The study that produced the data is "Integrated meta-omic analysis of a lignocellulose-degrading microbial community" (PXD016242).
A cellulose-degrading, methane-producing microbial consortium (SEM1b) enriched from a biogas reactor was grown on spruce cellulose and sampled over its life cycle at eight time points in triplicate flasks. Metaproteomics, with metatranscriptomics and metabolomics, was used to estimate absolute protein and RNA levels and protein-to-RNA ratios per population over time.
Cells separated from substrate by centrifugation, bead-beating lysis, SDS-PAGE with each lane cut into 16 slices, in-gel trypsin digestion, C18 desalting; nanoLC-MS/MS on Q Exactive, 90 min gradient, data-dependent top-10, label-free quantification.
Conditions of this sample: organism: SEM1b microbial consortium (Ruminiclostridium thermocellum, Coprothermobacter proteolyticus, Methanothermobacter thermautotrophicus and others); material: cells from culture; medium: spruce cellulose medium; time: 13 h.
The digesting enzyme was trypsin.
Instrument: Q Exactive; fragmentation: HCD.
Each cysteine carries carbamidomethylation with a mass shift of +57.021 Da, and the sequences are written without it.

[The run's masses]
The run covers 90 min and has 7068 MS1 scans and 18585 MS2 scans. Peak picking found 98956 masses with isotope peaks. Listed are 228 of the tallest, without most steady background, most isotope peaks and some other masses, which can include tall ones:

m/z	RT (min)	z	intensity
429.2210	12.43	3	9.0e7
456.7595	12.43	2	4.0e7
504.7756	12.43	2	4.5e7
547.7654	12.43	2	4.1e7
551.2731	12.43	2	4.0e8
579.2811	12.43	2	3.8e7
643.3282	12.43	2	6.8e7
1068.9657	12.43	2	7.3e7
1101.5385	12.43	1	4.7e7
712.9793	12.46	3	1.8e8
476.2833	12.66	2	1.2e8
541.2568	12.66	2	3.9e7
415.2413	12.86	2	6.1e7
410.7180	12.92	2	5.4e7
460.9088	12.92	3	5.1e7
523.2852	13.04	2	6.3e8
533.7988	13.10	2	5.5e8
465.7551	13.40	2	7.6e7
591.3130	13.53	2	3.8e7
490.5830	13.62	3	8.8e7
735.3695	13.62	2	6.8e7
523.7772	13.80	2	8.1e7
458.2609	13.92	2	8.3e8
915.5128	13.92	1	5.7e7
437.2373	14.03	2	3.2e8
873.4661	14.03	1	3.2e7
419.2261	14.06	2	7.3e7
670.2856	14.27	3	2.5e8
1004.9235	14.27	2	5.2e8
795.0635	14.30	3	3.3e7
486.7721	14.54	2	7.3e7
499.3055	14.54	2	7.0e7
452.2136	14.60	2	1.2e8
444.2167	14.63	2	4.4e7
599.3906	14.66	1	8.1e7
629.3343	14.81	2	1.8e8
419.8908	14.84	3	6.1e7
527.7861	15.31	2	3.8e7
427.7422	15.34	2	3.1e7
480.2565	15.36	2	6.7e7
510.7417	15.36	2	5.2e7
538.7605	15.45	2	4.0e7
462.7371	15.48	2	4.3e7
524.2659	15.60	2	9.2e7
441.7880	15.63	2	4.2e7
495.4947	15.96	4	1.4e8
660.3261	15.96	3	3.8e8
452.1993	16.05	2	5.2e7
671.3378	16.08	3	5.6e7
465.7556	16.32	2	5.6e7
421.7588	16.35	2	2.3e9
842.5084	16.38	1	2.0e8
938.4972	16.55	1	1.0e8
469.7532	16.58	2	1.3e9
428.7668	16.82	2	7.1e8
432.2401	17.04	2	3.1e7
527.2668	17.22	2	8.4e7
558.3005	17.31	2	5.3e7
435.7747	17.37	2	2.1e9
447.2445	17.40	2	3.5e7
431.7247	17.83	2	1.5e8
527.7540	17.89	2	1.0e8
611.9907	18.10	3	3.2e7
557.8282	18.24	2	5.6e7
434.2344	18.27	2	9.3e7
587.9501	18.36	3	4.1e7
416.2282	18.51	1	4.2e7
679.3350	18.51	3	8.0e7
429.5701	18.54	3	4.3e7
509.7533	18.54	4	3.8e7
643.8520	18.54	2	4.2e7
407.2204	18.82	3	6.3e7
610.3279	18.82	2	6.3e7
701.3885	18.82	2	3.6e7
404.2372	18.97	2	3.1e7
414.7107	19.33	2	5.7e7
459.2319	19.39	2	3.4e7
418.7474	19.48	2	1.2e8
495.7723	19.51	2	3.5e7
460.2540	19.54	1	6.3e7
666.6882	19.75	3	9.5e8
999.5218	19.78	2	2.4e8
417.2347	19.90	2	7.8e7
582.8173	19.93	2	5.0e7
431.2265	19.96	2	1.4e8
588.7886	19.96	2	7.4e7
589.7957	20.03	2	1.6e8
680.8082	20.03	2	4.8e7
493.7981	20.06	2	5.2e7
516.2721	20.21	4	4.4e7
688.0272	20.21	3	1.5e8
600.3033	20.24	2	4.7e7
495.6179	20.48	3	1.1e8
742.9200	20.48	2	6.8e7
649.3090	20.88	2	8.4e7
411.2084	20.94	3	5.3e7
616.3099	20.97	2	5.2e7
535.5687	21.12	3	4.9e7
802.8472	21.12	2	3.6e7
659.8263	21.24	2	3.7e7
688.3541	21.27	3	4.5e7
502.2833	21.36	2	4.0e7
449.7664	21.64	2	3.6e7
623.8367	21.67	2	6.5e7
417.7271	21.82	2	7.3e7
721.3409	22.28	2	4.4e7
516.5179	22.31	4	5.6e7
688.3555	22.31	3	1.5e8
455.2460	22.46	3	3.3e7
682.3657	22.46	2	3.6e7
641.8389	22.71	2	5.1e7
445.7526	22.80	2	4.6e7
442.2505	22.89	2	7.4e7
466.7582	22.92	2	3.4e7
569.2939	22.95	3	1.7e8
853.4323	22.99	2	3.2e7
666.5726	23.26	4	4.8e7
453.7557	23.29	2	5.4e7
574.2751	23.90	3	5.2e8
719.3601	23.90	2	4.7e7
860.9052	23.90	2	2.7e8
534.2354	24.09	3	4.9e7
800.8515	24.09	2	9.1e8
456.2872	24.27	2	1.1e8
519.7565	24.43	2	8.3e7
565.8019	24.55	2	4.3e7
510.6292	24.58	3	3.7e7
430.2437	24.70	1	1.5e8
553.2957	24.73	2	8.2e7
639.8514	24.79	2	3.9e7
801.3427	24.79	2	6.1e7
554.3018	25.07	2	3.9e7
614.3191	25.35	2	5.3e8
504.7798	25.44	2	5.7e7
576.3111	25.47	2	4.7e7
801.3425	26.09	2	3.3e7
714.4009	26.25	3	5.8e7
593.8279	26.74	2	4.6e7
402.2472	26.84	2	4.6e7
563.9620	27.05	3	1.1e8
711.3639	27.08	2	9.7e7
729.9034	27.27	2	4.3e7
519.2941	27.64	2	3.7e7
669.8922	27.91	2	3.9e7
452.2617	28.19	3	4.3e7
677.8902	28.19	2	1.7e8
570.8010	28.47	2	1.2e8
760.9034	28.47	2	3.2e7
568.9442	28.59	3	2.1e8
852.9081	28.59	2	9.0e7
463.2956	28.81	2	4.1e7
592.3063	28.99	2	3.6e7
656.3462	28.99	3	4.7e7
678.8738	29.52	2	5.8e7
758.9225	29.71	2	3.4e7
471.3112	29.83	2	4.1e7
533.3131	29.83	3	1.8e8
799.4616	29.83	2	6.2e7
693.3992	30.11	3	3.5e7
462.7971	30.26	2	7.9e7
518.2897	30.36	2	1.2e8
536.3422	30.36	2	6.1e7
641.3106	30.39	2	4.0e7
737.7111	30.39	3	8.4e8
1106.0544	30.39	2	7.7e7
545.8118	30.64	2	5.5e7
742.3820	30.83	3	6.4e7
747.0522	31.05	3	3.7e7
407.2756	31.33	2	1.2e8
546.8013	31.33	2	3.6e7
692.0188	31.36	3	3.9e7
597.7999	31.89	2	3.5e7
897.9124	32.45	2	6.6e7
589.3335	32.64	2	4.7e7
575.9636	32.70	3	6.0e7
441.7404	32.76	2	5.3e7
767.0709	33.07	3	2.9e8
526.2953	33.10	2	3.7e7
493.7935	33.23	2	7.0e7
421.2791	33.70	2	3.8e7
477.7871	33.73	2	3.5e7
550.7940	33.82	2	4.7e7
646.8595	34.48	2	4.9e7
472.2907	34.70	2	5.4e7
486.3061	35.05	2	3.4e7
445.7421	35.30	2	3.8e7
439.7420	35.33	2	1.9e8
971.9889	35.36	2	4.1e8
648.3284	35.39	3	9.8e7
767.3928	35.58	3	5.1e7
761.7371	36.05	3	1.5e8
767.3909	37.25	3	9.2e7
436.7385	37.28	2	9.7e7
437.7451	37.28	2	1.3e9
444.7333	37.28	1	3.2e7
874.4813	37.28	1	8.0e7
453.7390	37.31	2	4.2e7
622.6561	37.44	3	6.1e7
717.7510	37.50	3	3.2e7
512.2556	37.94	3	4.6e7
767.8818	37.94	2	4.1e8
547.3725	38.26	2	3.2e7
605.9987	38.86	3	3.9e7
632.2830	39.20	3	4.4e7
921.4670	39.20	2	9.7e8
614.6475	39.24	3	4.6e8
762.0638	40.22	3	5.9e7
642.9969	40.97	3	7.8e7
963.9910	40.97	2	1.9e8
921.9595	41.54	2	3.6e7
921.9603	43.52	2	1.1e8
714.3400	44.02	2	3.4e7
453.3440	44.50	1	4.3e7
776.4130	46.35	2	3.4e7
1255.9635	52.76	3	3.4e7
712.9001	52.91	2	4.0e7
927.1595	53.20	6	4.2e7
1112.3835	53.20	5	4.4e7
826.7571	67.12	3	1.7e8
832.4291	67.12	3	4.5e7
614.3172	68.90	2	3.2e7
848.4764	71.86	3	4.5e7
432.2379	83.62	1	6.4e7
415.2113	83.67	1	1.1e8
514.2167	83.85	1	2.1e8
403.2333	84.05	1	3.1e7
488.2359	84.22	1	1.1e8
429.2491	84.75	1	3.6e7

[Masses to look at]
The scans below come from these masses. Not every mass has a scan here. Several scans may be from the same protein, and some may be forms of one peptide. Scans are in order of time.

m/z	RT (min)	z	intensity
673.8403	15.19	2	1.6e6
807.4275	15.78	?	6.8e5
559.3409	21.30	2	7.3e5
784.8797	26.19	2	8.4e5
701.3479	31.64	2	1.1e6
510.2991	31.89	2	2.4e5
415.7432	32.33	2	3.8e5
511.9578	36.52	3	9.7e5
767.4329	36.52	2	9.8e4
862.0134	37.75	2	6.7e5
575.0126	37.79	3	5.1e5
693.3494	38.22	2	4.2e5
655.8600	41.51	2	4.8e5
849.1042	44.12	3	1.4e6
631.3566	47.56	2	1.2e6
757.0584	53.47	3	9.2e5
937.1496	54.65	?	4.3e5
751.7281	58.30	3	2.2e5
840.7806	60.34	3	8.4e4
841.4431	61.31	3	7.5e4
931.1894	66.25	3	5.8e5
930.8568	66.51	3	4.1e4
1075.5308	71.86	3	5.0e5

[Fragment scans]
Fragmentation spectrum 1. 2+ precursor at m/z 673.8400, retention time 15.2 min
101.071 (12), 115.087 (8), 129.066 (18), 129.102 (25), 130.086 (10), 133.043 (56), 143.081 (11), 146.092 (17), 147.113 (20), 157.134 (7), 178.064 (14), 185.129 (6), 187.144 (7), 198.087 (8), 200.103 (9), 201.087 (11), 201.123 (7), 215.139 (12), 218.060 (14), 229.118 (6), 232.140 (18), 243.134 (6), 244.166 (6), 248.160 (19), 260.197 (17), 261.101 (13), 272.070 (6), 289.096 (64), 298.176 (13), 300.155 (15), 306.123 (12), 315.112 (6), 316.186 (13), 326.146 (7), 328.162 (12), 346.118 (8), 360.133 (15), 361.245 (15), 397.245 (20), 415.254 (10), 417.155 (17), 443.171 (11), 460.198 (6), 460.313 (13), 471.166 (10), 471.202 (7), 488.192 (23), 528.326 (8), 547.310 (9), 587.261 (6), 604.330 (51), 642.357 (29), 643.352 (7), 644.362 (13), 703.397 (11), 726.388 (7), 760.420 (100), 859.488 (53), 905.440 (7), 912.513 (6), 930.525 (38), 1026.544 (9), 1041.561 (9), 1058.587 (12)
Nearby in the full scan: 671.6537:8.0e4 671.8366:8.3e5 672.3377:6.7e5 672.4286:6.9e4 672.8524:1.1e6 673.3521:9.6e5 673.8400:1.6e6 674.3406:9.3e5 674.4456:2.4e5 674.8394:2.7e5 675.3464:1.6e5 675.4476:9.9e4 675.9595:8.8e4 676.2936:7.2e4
Annotated peaks:
a2 101.07
b2 129.07
y1-18 129.10
y1-17 130.09
imm. C(cam) 133.04
y1 147.11
int. LT-28 187.14
int. QA 200.10
int. LT 215.14
int. GC 218.06
int. EL 243.13
y2 248.16
a3 261.10
b3 289.10
int. GEL 300.16
int. GCQ 346.12
int. CQA 360.13
y3 361.25
b4 417.16
a5 460.20
b5-17 471.17
b5 488.19
y5 547.31
b6 587.26
y6 604.33
y7 703.40
y8 760.42
y9 859.49
y10-18 912.51
y10 930.53
y11-17 1041.56
y11 1058.59
Candidate: AGCQAVGVGGELTK
P(correct): 99%

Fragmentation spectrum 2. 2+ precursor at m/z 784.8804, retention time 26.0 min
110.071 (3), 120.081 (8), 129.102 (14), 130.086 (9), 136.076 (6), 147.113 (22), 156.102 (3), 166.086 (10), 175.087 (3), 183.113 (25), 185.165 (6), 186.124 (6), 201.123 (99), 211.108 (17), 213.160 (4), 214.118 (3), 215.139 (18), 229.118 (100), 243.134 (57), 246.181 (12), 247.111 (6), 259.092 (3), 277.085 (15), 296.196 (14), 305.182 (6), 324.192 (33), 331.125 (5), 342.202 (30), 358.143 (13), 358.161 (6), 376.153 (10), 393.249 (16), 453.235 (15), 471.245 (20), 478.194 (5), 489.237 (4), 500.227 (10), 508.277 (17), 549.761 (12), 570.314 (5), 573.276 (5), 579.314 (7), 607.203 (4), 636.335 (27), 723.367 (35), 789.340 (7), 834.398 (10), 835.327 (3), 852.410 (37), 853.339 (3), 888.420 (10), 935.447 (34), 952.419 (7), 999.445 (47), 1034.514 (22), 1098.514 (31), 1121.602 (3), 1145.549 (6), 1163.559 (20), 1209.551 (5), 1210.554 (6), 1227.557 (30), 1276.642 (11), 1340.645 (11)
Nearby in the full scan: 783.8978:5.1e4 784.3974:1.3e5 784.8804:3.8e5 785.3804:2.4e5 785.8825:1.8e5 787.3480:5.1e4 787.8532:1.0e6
Annotated peaks: -
Candidate: not identified

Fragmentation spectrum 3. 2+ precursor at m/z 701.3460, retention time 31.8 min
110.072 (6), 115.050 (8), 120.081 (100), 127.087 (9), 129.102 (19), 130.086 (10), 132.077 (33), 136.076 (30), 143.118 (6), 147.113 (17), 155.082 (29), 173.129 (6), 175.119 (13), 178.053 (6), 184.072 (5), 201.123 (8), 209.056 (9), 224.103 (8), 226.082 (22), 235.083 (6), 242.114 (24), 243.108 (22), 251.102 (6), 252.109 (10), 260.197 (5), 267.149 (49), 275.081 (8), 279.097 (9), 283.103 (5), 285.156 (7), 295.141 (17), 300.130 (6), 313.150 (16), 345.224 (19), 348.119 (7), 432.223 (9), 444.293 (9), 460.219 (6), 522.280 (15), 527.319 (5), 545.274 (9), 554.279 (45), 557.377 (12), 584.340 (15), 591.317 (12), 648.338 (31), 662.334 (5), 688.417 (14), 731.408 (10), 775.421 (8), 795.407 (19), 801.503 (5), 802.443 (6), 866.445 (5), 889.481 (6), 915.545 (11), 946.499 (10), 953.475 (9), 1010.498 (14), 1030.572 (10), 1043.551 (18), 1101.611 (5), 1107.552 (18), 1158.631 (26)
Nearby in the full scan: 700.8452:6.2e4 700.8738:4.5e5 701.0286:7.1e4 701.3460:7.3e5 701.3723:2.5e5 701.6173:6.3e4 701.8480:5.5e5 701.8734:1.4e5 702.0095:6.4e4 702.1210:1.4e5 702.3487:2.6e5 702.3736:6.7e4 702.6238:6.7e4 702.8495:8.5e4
Annotated peaks:
imm. F 120.08
y1-18 129.10
y1-17 130.09
y1 147.11
int. PGS-18 224.10
int. PGS 242.11
y2 260.20
a2 267.15
b2 295.14
int. PGSA 313.15
int. PGSAF 460.22
y11-64^2+ 522.28
y5-64 527.32
y11-18^2+ 545.27
y11^2+ 554.28
y6-64 584.34
y5 591.32
y6 648.34
y7-64 731.41
y7 795.41
y8-64 802.44
y8 866.45
y9-64 889.48
y10-64 946.50
y9 953.48
y10 1010.50
y11-64 1043.55
y11 1107.55
Candidate: FFPGSAFGP[Oxidation]AM[Oxidation]IK
P(correct): 75%
Could also be: something else (prob. 25%)

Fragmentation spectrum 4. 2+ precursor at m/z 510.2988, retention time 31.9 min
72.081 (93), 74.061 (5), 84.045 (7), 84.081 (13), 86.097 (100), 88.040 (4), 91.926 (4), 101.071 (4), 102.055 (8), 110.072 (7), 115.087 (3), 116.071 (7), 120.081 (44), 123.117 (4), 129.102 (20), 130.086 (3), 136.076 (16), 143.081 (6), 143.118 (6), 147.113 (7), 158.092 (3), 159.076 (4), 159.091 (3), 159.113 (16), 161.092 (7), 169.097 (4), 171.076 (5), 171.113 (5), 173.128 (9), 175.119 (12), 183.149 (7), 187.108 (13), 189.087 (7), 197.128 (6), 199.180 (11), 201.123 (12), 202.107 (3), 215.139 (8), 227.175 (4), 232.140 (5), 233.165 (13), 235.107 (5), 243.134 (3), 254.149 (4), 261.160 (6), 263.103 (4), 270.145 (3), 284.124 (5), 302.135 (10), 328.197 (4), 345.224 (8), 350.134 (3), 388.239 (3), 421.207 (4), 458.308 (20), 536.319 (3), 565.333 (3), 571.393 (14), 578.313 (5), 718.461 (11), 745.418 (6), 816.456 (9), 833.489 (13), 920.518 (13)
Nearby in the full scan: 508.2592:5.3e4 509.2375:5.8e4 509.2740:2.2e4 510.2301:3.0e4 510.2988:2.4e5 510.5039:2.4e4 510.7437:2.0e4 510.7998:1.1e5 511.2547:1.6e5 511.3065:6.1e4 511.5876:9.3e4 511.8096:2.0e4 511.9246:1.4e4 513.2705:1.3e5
Annotated peaks:
imm. V 72.08
imm. L/I 86.10
imm. D 88.04
imm. F 120.08
int. IG-28 143.12
y1-17 158.09
a2 159.11
b2-18 169.10
int. IG 171.11
y1 175.12
b2 187.11
int. II-28 199.18
int. II 227.18
y2 232.14
int. FI-28 233.17
int. DF-28 235.11
int. FI 261.16
int. DF 263.10
b3-18 284.12
b3 302.14
y3-17 328.20
y3 345.22
int. SDF 350.13
y4 458.31
y5 571.39
y6 718.46
y7-17 816.46
y7 833.49
y8 920.52
Candidate: VSDFIIIGR
P(correct): 99%

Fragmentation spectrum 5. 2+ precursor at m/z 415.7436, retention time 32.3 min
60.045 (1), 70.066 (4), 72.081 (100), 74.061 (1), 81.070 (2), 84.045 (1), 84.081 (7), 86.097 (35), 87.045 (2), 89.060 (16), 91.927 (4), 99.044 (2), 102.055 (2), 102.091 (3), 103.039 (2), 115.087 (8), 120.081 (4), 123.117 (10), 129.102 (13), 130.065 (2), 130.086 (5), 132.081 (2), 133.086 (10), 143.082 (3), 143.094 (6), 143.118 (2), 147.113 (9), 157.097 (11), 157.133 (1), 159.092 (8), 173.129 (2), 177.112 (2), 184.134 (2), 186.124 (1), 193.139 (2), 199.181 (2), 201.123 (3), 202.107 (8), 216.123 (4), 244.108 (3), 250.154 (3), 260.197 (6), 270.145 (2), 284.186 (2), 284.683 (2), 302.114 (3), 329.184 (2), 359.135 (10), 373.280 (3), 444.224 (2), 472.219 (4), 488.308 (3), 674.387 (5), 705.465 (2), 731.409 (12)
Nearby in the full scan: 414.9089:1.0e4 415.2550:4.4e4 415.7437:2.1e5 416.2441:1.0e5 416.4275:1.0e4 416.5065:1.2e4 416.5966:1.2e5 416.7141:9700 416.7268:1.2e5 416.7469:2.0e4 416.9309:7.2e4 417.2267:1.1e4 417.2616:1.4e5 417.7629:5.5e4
Annotated peaks:
imm. V 72.08
imm. K-17 84.08
imm. L/I 86.10
a2 129.10
y1-17 130.09
y1 147.11
b2 157.10
imm. W 159.09
int. GW 244.11
y2 260.20
int. WD 302.11
y5-17^2+ 329.18
int. GWD 359.14
y3 373.28
int. GWDL 472.22
y4 488.31
y5 674.39
y6 731.41
Candidate: VGWDLLK
P(correct): 95%

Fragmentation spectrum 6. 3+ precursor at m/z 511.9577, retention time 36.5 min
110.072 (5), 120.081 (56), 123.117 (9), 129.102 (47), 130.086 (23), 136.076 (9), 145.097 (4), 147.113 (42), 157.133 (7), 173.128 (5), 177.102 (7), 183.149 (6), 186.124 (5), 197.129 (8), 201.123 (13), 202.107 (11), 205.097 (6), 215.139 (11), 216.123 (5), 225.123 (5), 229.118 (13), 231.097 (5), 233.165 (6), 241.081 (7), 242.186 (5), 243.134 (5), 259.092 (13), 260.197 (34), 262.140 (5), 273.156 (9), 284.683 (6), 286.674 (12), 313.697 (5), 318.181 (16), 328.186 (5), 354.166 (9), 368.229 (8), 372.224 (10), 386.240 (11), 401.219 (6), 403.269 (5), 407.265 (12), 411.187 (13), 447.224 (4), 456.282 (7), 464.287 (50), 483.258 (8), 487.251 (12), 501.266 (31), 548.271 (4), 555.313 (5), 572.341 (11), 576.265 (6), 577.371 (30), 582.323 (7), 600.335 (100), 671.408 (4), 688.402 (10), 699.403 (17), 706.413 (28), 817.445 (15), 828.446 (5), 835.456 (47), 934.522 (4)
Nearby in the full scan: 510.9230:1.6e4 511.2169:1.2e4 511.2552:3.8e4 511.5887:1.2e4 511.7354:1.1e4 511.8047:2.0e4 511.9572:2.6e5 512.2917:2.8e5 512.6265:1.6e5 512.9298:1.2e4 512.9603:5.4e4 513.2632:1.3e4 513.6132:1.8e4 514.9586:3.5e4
Annotated peaks:
imm. F 120.08
y1-18 129.10
y1-17 130.09
y1 147.11
int. GF-28 177.10
int. GK 186.12
int. LD-28 201.12
int. GF 205.10
int. EL-28 215.14
int. EL-18 225.12
int. LD 229.12
int. EE-28 231.10
int. EE-18 241.08
y2-18 242.19
int. EL 243.13
int. EE 259.09
y2 260.20
b3 273.16
int. LGF 318.18
int. LDV 328.19
b4-18 368.23
b4 386.24
y3 407.27
int. ELGF 447.22
int. KLDV 456.28
y4 464.29
b5-18 483.26
b5 501.27
a6 572.34
y5 577.37
b6-18 582.32
b6 600.34
a7 671.41
y6-18 688.40
b7 699.40
y6 706.41
y7-18 817.45
b8 828.45
y7 835.46
y8 934.52
Candidate: SGKLDVVEELGFIK
P(correct): 99%

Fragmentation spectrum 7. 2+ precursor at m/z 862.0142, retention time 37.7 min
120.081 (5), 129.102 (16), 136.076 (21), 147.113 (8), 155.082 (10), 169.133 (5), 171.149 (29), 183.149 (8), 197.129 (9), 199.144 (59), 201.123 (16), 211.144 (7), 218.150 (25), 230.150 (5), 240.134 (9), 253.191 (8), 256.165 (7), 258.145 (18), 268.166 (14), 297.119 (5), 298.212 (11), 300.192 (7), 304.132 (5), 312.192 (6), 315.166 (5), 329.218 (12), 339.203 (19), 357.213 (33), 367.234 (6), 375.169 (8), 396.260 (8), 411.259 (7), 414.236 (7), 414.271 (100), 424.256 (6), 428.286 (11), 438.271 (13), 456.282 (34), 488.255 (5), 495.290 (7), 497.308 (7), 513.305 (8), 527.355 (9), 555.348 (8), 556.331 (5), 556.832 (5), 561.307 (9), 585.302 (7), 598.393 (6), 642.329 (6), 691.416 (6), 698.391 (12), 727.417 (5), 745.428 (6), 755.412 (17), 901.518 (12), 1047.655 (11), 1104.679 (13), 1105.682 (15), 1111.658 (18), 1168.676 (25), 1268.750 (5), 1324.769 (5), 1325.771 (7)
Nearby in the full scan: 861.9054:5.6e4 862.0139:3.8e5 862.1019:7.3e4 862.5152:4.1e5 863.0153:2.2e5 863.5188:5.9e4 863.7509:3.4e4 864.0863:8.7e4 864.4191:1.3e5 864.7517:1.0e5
Annotated peaks:
y1-18 129.10
y1 147.11
int. GP 155.08
int. PV-28 169.13
a2 171.15
int. PI-28 183.15
int. PV 197.13
b2 199.14
y2-17 201.12
int. PI 211.14
y2 218.15
int. VTG-18 240.13
int. VTG 258.15
int. GPI 268.17
b3 298.21
y3-17 300.19
int. GVM[Oxidation] 304.13
int. TGVG 315.17
int. VVTG 357.21
int. VGPI 367.23
int. GVM[Oxidation]A 375.17
y4-18 396.26
y4 414.27
a5 428.29
b5-18 438.27
b5 456.28
y5 527.36
b6 555.35
y11^2+ 556.33
y11^2+ M+1 556.83
int. PIGVM[Oxidation]A 585.30
y6 598.39
b8-18 691.42
y7 745.43
y9 901.52
y11-64 1047.66
y12-64 1104.68
y12-64 M+1 1105.68
y11 1111.66
y12 1168.68
y14 1324.77
y14 M+1 1325.77
Candidate: VVVTGVGPIGVM[Oxidation]AIPVAK
P(correct): 99%

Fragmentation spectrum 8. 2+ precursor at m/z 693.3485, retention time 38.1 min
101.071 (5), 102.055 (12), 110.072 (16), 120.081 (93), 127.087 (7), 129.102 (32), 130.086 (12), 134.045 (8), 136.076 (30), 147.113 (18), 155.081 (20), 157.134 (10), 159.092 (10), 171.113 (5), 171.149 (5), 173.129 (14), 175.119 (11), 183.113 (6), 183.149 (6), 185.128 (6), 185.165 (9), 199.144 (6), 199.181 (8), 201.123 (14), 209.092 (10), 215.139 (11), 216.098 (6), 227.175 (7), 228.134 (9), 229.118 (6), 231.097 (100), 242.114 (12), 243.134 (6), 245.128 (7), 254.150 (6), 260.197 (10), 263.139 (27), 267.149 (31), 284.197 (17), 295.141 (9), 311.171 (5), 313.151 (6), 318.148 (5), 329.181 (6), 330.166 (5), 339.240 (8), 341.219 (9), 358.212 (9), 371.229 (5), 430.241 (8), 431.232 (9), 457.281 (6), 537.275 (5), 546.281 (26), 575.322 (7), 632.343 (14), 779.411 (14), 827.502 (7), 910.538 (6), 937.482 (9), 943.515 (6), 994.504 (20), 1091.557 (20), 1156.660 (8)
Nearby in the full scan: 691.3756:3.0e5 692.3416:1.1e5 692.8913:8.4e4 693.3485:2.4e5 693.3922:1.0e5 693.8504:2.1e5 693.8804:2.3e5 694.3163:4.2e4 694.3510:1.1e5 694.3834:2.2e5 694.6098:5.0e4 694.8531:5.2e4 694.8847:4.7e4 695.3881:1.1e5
Annotated peaks:
imm. F 120.08
y1-18 129.10
y1-17 130.09
y1 147.11
int. GSA 216.10
int. PGS 242.11
y2 260.20
a2 267.15
b2 295.14
int. PGSA 313.15
y11-18^2+ 537.28
y11^2+ 546.28
y5 575.32
y6 632.34
y7 779.41
y9 937.48
y10 994.50
y11 1091.56
Candidate: FFPGSAFGPAM[Oxidation]IK
P(correct): 98%

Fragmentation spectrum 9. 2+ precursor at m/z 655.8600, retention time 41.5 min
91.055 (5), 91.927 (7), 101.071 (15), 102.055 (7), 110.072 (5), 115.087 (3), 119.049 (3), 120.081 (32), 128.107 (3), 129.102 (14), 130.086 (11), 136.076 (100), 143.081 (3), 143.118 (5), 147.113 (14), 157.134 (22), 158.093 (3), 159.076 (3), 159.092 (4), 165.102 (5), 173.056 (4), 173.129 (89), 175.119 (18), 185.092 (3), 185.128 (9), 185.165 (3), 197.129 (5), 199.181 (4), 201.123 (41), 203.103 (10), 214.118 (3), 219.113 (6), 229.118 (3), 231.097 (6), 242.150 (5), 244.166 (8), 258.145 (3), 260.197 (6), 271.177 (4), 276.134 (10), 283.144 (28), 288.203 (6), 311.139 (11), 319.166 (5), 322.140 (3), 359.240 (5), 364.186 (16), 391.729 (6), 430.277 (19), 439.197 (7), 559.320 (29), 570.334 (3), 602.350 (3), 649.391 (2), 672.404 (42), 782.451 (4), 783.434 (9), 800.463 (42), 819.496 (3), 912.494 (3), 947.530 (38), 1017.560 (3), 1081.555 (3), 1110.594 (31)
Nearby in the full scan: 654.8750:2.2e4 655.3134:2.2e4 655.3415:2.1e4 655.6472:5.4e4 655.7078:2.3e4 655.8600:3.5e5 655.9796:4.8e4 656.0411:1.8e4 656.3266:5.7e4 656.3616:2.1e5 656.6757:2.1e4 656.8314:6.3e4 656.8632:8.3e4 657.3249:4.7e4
Annotated peaks:
imm. Q 101.07
imm. E 102.06
int. AA-28 115.09
imm. F 120.08
imm. Y 136.08
int. AA 143.08
int. AL-28 157.13
y1-17 158.09
a2 173.13
y1 175.12
int. AL 185.13
b2 201.12
int. QI 242.15
y2-17 271.18
int. FQ 276.13
int. YF-28 283.14
y2 288.20
int. YF 311.14
y3 359.24
b3 364.19
y7-18^2+ 391.73
y4 430.28
int. YFQ 439.20
y5 559.32
y6 672.40
y7-18 782.45
y7-17 783.43
y7 800.46
y8 947.53
y9 1110.59
Candidate: SIYFQIEAALR
P(correct): 99%

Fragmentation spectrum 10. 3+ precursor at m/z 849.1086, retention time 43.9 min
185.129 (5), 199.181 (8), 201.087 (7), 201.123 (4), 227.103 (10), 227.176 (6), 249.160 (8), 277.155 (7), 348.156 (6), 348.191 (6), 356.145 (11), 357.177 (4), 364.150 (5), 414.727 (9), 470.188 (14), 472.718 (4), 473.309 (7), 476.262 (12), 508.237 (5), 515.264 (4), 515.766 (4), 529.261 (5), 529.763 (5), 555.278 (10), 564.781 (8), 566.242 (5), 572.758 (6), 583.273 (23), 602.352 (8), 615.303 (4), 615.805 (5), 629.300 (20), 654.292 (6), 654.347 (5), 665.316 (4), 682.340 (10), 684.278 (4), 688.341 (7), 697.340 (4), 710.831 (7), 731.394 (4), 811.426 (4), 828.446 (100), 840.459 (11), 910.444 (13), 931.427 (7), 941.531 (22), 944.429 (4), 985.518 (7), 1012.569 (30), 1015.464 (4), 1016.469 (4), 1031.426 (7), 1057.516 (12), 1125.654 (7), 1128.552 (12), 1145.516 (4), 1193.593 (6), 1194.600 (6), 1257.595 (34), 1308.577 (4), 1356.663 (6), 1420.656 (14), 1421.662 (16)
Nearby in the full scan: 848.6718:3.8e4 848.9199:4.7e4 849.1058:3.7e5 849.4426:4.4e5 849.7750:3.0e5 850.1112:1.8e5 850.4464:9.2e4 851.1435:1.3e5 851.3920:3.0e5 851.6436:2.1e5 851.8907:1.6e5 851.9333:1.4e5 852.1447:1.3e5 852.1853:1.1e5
Annotated peaks:
int. IA 185.13
a2 199.18
int. AE 201.09
int. PE 227.10
b2 227.18
int. YI-28 249.16
int. YI 277.16
int. FAE 348.16
int. YIA 348.19
int. PEE 356.15
int. ENL 357.18
int. AEY 364.15
y7^2+ 414.73
int. PEEN 470.19
y4 473.31
b10^2+ 529.26
b10^2+ M+1 529.76
b11^2+ 564.78
int. PEENL 583.27
y5 602.35
b12^2+ 629.30
int. PEENLV 682.34
b13^2+ 710.83
y6 731.39
y7-17 811.43
y7 828.45
b9 910.44
y8 941.53
y9 1012.57
b10 1057.52
y10 1125.65
b11 1128.55
b12-64 1193.59
b12-64 M+1 1194.60
b12 1257.60
b13-64 1356.66
b13 1420.66
b13 M+1 1421.66
Candidate: IIGVHM[Oxidation]DGAFAEYIAIPEENLVK
P(correct): 99%

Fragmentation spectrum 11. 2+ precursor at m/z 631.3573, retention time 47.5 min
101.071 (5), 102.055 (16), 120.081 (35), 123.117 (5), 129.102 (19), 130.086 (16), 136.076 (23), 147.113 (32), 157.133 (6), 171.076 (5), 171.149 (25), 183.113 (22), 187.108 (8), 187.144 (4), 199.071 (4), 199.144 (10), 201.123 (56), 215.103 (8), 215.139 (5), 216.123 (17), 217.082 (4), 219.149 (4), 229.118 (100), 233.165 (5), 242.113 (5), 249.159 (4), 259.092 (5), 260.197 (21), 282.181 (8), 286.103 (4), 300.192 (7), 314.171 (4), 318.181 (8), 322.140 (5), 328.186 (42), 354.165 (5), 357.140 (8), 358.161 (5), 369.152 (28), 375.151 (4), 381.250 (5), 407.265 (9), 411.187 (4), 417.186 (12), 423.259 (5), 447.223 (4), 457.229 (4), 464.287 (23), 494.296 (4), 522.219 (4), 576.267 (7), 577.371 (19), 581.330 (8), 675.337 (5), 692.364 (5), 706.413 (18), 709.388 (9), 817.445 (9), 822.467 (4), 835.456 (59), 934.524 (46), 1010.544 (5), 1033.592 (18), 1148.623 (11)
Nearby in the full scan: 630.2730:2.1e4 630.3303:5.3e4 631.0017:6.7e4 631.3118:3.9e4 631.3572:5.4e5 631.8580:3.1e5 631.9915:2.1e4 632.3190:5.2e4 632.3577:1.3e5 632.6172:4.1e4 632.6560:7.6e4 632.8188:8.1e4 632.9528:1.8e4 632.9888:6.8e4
Against scan 6, this peptide measures about 272.15 Da lighter. Recurring here: scan 6's y1, y2, y3, y4, y5, y6, y7 and y8. Shifted by that mass: scan 6's b5 to 229.12 (b2 here), b6 to 328.19 (b3 here).
Annotated peaks:
imm. E 102.06
imm. F 120.08
y1-18 129.10
y1-17 130.09
y1 147.11
int. VV-28 171.15
int. DV-28 187.11
int. VV 199.14
a2 201.12
int. DV 215.10
b2 229.12
int. EE 259.09
y2 260.20
a3 300.19
int. DVV 314.17
int. LGF 318.18
b3 328.19
int. VEE 358.16
y3 407.27
int. ELGF 447.22
int. VVEE 457.23
y4 464.29
y5 577.37
y6 706.41
y7-18 817.45
y7 835.46
y8 934.52
y9 1033.59
y10 1148.62
Candidate: LDVVEELGFIK
P(correct): 99%

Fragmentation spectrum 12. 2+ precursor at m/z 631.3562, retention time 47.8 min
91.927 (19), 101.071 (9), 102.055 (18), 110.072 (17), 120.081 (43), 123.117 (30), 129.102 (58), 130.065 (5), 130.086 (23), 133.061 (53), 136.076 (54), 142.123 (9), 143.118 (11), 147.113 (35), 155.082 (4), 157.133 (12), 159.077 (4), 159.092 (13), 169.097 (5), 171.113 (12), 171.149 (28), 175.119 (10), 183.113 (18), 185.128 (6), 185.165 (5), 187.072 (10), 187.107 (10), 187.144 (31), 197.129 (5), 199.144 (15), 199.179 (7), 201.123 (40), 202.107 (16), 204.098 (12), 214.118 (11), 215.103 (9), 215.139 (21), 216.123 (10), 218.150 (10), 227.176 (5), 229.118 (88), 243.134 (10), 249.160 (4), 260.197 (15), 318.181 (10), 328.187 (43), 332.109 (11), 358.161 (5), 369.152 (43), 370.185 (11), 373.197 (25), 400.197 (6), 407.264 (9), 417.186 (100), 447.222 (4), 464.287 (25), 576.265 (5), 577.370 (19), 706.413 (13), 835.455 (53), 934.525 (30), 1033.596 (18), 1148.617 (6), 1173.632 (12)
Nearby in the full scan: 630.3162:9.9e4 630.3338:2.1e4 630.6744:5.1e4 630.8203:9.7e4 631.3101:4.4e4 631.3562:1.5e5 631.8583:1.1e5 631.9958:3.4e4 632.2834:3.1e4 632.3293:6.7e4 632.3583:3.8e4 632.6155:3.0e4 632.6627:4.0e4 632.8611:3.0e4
The same precursor as scan 11 and at about the same time. Recurring here: that scan's y3, y4, y5, y6, y7, y8, y9 and y10.
Annotated peaks:
imm. E 102.06
imm. F 120.08
y1-18 129.10
y1-17 130.09
y1 147.11
a2 201.12
b2 229.12
y2 260.20
int. LGF 318.18
b3 328.19
int. VEE 358.16
y3 407.26
int. ELGF 447.22
y4 464.29
y5 577.37
y6 706.41
y7 835.46
y8 934.53
y9 1033.60
y10 1148.62
Candidate: LDVVEELGFIK
P(correct): 99%

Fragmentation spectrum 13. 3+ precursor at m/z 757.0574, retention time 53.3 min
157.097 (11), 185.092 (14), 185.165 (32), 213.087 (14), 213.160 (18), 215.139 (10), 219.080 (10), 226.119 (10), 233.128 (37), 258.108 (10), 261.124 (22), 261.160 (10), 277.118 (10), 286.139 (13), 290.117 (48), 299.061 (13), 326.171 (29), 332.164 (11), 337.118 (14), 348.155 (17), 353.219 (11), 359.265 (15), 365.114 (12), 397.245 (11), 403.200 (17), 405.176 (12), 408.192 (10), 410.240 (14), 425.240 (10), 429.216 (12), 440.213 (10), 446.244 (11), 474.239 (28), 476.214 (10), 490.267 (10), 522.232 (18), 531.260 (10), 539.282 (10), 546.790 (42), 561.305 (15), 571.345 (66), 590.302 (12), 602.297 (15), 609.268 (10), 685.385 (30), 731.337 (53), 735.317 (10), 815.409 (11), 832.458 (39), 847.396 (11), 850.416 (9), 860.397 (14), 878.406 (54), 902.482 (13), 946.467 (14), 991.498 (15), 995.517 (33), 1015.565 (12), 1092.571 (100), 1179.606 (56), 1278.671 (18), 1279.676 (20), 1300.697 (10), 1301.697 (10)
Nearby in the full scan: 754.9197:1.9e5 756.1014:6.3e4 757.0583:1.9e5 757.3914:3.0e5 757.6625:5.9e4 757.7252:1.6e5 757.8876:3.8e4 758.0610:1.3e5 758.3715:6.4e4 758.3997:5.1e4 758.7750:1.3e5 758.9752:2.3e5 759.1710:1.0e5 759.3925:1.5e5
Annotated peaks: -
Candidate: unassigned

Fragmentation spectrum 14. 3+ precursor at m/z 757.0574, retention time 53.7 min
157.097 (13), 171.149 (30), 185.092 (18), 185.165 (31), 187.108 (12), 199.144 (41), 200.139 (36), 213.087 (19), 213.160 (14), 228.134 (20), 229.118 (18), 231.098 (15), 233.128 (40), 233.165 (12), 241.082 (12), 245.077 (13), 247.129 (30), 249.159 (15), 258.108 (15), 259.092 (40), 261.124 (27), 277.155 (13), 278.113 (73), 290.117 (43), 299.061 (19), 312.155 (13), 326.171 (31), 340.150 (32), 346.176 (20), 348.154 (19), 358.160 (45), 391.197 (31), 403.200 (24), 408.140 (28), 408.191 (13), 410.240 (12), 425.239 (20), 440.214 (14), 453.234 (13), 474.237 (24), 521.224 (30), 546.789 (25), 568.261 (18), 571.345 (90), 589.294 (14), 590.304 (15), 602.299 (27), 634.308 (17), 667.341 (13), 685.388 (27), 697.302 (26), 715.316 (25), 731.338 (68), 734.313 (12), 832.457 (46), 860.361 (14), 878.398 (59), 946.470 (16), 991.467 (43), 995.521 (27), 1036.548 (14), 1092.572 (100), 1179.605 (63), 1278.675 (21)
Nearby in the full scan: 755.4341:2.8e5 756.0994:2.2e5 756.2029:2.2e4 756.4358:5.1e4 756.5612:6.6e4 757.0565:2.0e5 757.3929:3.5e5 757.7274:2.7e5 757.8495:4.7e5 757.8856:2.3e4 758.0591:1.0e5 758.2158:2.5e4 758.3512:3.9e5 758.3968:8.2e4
Annotated peaks: -
Candidate: not identified

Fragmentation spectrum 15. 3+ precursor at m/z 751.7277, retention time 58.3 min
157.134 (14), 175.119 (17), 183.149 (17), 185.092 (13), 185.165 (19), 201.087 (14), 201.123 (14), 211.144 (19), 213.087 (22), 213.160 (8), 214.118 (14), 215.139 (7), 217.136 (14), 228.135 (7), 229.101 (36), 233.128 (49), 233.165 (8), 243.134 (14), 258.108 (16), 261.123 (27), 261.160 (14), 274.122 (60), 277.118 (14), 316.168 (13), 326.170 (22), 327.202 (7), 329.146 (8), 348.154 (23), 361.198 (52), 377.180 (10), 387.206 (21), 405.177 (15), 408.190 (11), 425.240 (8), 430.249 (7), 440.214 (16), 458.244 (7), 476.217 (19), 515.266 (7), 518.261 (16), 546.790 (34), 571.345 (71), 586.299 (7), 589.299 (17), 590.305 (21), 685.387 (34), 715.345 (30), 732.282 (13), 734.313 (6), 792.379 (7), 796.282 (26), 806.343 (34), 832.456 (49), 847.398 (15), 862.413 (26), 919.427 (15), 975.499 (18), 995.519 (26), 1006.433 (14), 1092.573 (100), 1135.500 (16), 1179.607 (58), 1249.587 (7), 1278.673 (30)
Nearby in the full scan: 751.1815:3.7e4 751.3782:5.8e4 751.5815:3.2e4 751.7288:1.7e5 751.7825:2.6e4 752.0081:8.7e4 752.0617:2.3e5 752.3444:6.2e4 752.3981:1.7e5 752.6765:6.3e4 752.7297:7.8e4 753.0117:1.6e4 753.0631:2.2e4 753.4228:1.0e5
Annotated peaks: -
Candidate: unknown

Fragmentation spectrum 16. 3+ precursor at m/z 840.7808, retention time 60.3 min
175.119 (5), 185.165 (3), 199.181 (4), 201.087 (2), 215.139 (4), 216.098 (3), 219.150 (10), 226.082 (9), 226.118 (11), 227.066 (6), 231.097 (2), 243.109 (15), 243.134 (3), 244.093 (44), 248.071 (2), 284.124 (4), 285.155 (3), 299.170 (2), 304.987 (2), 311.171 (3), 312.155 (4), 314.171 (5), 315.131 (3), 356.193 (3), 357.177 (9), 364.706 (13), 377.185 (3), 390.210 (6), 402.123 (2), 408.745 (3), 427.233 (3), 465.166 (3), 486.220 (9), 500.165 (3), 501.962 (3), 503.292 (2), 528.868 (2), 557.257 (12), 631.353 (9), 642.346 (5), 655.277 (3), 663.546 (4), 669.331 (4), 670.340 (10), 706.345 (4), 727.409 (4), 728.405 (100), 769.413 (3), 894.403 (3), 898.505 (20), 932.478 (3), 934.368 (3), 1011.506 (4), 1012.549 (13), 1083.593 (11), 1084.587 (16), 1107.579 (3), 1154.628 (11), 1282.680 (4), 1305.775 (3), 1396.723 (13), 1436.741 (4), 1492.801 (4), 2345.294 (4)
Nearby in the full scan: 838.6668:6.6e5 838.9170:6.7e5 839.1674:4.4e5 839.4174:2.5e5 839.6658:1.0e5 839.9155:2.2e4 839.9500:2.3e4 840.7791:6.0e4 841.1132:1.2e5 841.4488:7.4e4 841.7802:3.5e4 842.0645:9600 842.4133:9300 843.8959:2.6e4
Annotated peaks:
y1 175.12
int. EA 201.09
int. IE-28 215.14
a2 216.10
b2-18 226.08
int. PQ 226.12
b2-17 227.07
int. NQ 243.11
int. IE 243.13
b2 244.09
int. NGL 285.16
int. IEA 314.17
y6-17^2+ 356.19
b3 357.18
y6^2+ 364.71
y3 390.21
int. LNQA 427.23
b4 486.22
y4 503.29
b5 557.26
y5 631.35
a6 642.35
b6 670.34
y6 728.41
b7 769.41
y8 898.51
b9 1011.51
y9 1012.55
y10 1083.59
b10-17 1107.58
y11 1154.63
y12 1282.68
y13 1396.72
y14-17 1492.80
Candidate: DQIEALVNQLNQAANGLPQINTR
P(correct): 99%

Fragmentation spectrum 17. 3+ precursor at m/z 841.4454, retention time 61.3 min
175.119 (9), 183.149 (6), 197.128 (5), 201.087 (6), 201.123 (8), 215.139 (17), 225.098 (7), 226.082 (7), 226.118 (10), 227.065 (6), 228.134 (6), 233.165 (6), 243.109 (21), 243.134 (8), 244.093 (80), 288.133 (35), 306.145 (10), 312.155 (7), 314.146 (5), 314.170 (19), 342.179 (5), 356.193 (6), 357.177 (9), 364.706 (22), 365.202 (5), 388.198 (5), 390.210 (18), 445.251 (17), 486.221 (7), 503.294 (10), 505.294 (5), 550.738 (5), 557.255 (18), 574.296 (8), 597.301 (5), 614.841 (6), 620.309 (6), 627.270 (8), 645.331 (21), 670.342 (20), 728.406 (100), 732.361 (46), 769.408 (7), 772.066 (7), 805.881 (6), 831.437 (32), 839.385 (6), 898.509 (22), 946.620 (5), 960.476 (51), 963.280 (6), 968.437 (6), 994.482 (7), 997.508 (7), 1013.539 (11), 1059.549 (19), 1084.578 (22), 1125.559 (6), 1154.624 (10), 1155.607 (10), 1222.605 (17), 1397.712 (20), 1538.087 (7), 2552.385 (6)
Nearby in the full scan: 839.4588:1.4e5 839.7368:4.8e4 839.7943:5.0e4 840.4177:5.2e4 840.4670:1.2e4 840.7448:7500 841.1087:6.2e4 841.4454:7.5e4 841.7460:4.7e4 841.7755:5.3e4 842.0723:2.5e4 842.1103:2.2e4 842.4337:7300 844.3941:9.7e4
Annotated peaks:
y1 175.12
int. EA 201.09
int. IE-28 215.14
b2-18 226.08
int. PQ 226.12
b2-17 227.07
int. LN 228.13
int. NQ 243.11
int. IE 243.13
b2 244.09
int. NQA 314.15
int. IEA 314.17
int. VNQ 342.18
y6-17^2+ 356.19
b3 357.18
y6^2+ 364.71
y3 390.21
b4 486.22
y4 503.29
b5 557.26
b6 670.34
y6 728.41
b7 769.41
y8 898.51
b9-17 994.48
y9 1013.54
y10 1084.58
y11 1155.61
y13 1397.71
Candidate: DQIEALVNQLNQAAN[Deamidated]GLPQINTR isolated at M+1
P(correct): 90%

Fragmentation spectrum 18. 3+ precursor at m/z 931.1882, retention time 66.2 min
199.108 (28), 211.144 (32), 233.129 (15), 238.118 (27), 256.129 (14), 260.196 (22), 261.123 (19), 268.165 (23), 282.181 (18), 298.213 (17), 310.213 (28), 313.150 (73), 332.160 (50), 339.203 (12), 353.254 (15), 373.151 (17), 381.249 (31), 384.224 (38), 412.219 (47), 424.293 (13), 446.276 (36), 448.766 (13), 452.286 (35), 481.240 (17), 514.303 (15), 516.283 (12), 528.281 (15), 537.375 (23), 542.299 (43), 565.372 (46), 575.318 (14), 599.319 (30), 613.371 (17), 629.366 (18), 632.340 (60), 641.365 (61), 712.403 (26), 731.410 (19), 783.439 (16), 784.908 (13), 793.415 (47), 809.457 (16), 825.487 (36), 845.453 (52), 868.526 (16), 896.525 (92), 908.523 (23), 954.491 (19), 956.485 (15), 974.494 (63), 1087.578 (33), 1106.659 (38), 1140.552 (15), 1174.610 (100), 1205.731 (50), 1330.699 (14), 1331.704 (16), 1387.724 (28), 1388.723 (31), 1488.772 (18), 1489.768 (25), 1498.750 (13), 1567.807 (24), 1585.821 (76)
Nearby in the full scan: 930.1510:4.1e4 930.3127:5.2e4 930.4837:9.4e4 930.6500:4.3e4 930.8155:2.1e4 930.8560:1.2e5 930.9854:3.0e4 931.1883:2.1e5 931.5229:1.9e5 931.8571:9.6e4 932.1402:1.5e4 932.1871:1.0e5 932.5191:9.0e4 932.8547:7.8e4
Annotated peaks:
int. PT 199.11
int. PL 211.14
int. PY-28 233.13
int. PTG-18 238.12
int. PTG 256.13
y2 260.20
int. PY 261.12
int. LGP 268.17
int. API 282.18
b3 298.21
int. PIV 310.21
int. PTGG 313.15
int. PYA 332.16
int. GEW 373.15
int. ILGP 381.25
int. PTGGV 412.22
a5 424.29
y3 446.28
b5 452.29
a6 537.38
int. PLPYA 542.30
b6 565.37
y4 575.32
y5 632.34
int. PYAPIV 641.37
y6 731.41
y15-17^2+ 784.91
y15^2+ 793.42
b8 825.49
y7 845.45
a9 868.53
b9 896.53
y8-18 956.49
y8 974.49
y9 1087.58
b11 1106.66
y10 1174.61
b12 1205.73
y12 1330.70
y12 M+1 1331.70
y13 1387.72
y13 M+1 1388.72
y14 1488.77
y14 M+1 1489.77
y15-18 1567.81
y15 1585.82
Candidate: AILGPLPYAPIVPTGGVSLENVGEWIK isolated at M+1
P(correct): 99%

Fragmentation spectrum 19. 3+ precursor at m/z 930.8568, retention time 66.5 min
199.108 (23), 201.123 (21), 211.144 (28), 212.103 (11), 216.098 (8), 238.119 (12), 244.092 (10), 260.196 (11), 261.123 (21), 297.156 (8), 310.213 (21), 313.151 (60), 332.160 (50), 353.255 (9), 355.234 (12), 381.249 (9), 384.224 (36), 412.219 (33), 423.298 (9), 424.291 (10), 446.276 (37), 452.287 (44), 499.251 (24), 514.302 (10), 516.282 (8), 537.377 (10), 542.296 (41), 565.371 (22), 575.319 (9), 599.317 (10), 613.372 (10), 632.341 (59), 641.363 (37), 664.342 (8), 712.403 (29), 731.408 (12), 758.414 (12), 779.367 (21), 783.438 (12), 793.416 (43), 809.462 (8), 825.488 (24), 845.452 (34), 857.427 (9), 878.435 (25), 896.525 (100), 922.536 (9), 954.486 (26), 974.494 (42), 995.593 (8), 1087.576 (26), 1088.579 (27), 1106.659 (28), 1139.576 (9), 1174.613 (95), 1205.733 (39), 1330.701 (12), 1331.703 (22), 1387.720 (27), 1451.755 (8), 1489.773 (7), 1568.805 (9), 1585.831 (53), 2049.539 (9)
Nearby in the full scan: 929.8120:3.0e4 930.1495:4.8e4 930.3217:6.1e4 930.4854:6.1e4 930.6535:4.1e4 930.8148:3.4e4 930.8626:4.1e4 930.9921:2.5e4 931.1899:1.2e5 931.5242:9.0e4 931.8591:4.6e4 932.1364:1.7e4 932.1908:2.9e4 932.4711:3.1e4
Annotated peaks:
int. PT 199.11
int. SL 201.12
int. PL 211.14
int. TGG 216.10
int. EN 244.09
y2 260.20
int. PY 261.12
int. PIV 310.21
int. PTGG 313.15
int. PYA 332.16
b4 355.23
int. ILGP 381.25
int. PTGGV 412.22
a5 424.29
y3 446.28
b5 452.29
int. PTGGVS 499.25
a6 537.38
int. PLPYA 542.30
b6 565.37
y4 575.32
y5 632.34
int. PYAPIV 641.36
y6 731.41
y15^2+ 793.42
b8 825.49
y7 845.45
b9 896.53
y8 974.49
y9 1087.58
y9 M+1 1088.58
b11 1106.66
y10 1174.61
b12 1205.73
y12 1330.70
y13 1387.72
y15-17 1568.81
y15 1585.83
Candidate: AILGPLPYAPIVPTGGVSLENVGEWIK
P(correct): 99%

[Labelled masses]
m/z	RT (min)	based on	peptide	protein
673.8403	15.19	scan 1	AGCQAVGVGGELTK	2-dehydro-3-deoxyphosphogluconate aldolase/4-hydroxy-2-oxoglutarate aldolase (F4LXN7)
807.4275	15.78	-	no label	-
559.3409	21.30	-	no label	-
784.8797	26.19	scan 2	no label	-
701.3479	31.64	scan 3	FFPGSAFGP[Oxidation]AM[Oxidation]IK (uncertain)	2-dehydro-3-deoxyphosphogluconate aldolase/4-hydroxy-2-oxoglutarate aldolase (F4LXN7), if the peptide is right
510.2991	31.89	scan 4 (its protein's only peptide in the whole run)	VSDFIIIGR	pyrF (rests on one peptide)
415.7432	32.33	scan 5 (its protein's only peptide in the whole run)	VGWDLLK	Nitrite and sulphite reductase 4Fe-4S region (A3DIG4) (rests on one peptide)
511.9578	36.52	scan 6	SGKLDVVEELGFIK	Membrane protein insertase, YidC/Oxa1 family (A3DHZ0)
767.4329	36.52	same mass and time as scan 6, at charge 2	SGKLDVVEELGFIK	Membrane protein insertase, YidC/Oxa1 family (A3DHZ0)
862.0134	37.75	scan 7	VVVTGVGPIGVM[Oxidation]AIPVAK	L-threonine 3-dehydrogenase (B5Y9P8)
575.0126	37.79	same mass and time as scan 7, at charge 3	VVVTGVGPIGVM[Oxidation]AIPVAK	L-threonine 3-dehydrogenase (B5Y9P8)
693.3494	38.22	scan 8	FFPGSAFGPAM[Oxidation]IK	2-dehydro-3-deoxyphosphogluconate aldolase/4-hydroxy-2-oxoglutarate aldolase (F4LXN7)
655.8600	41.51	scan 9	SIYFQIEAALR	Membrane protein insertase, YidC/Oxa1 family (A3DHZ0)
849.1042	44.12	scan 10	IIGVHM[Oxidation]DGAFAEYIAIPEENLVK	L-threonine 3-dehydrogenase (B5Y9P8)
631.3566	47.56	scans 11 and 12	LDVVEELGFIK	Membrane protein insertase, YidC/Oxa1 family (A3DHZ0)
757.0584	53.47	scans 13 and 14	no label	-
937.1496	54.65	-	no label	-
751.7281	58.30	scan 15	no label	-
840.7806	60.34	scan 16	DQIEALVNQLNQAANGLPQINTR	Membrane protein insertase, YidC/Oxa1 family (A3DHZ0)
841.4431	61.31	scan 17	DQIEALVNQLNQAAN[Deamidated]GLPQINTR isolated at M+1	Membrane protein insertase, YidC/Oxa1 family (A3DHZ0)
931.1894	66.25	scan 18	AILGPLPYAPIVPTGGVSLENVGEWIK isolated at M+1	2-dehydro-3-deoxyphosphogluconate aldolase/4-hydroxy-2-oxoglutarate aldolase (F4LXN7)
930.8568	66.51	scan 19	AILGPLPYAPIVPTGGVSLENVGEWIK	2-dehydro-3-deoxyphosphogluconate aldolase/4-hydroxy-2-oxoglutarate aldolase (F4LXN7)
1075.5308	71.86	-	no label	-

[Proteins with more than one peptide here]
- Scans 1, 8, 18 and 19: 3 peptides of 2-dehydro-3-deoxyphosphogluconate aldolase/4-hydroxy-2-oxoglutarate aldolase (TEPIRE1_1977, F4LXN7, Tepidanaerobacter acetatoxydans). These scans cover residues 134-187 of its 213 residues. Scan 3 may belong here too.
- Scans 6, 9, 11, 12, 16 and 17: 4 peptides of Membrane protein insertase, YidC/Oxa1 family (Cthe_2367, A3DHZ0, Acetivibrio thermocellus). These scans cover residues 123-170 of its 291 residues.
- Scans 7 and 10: 2 peptides of L-threonine 3-dehydrogenase (COPRO5265_1187, B5Y9P8, Coprothermobacter proteolyticus). These scans cover residues 112-134 and 167-184 of its 341 residues.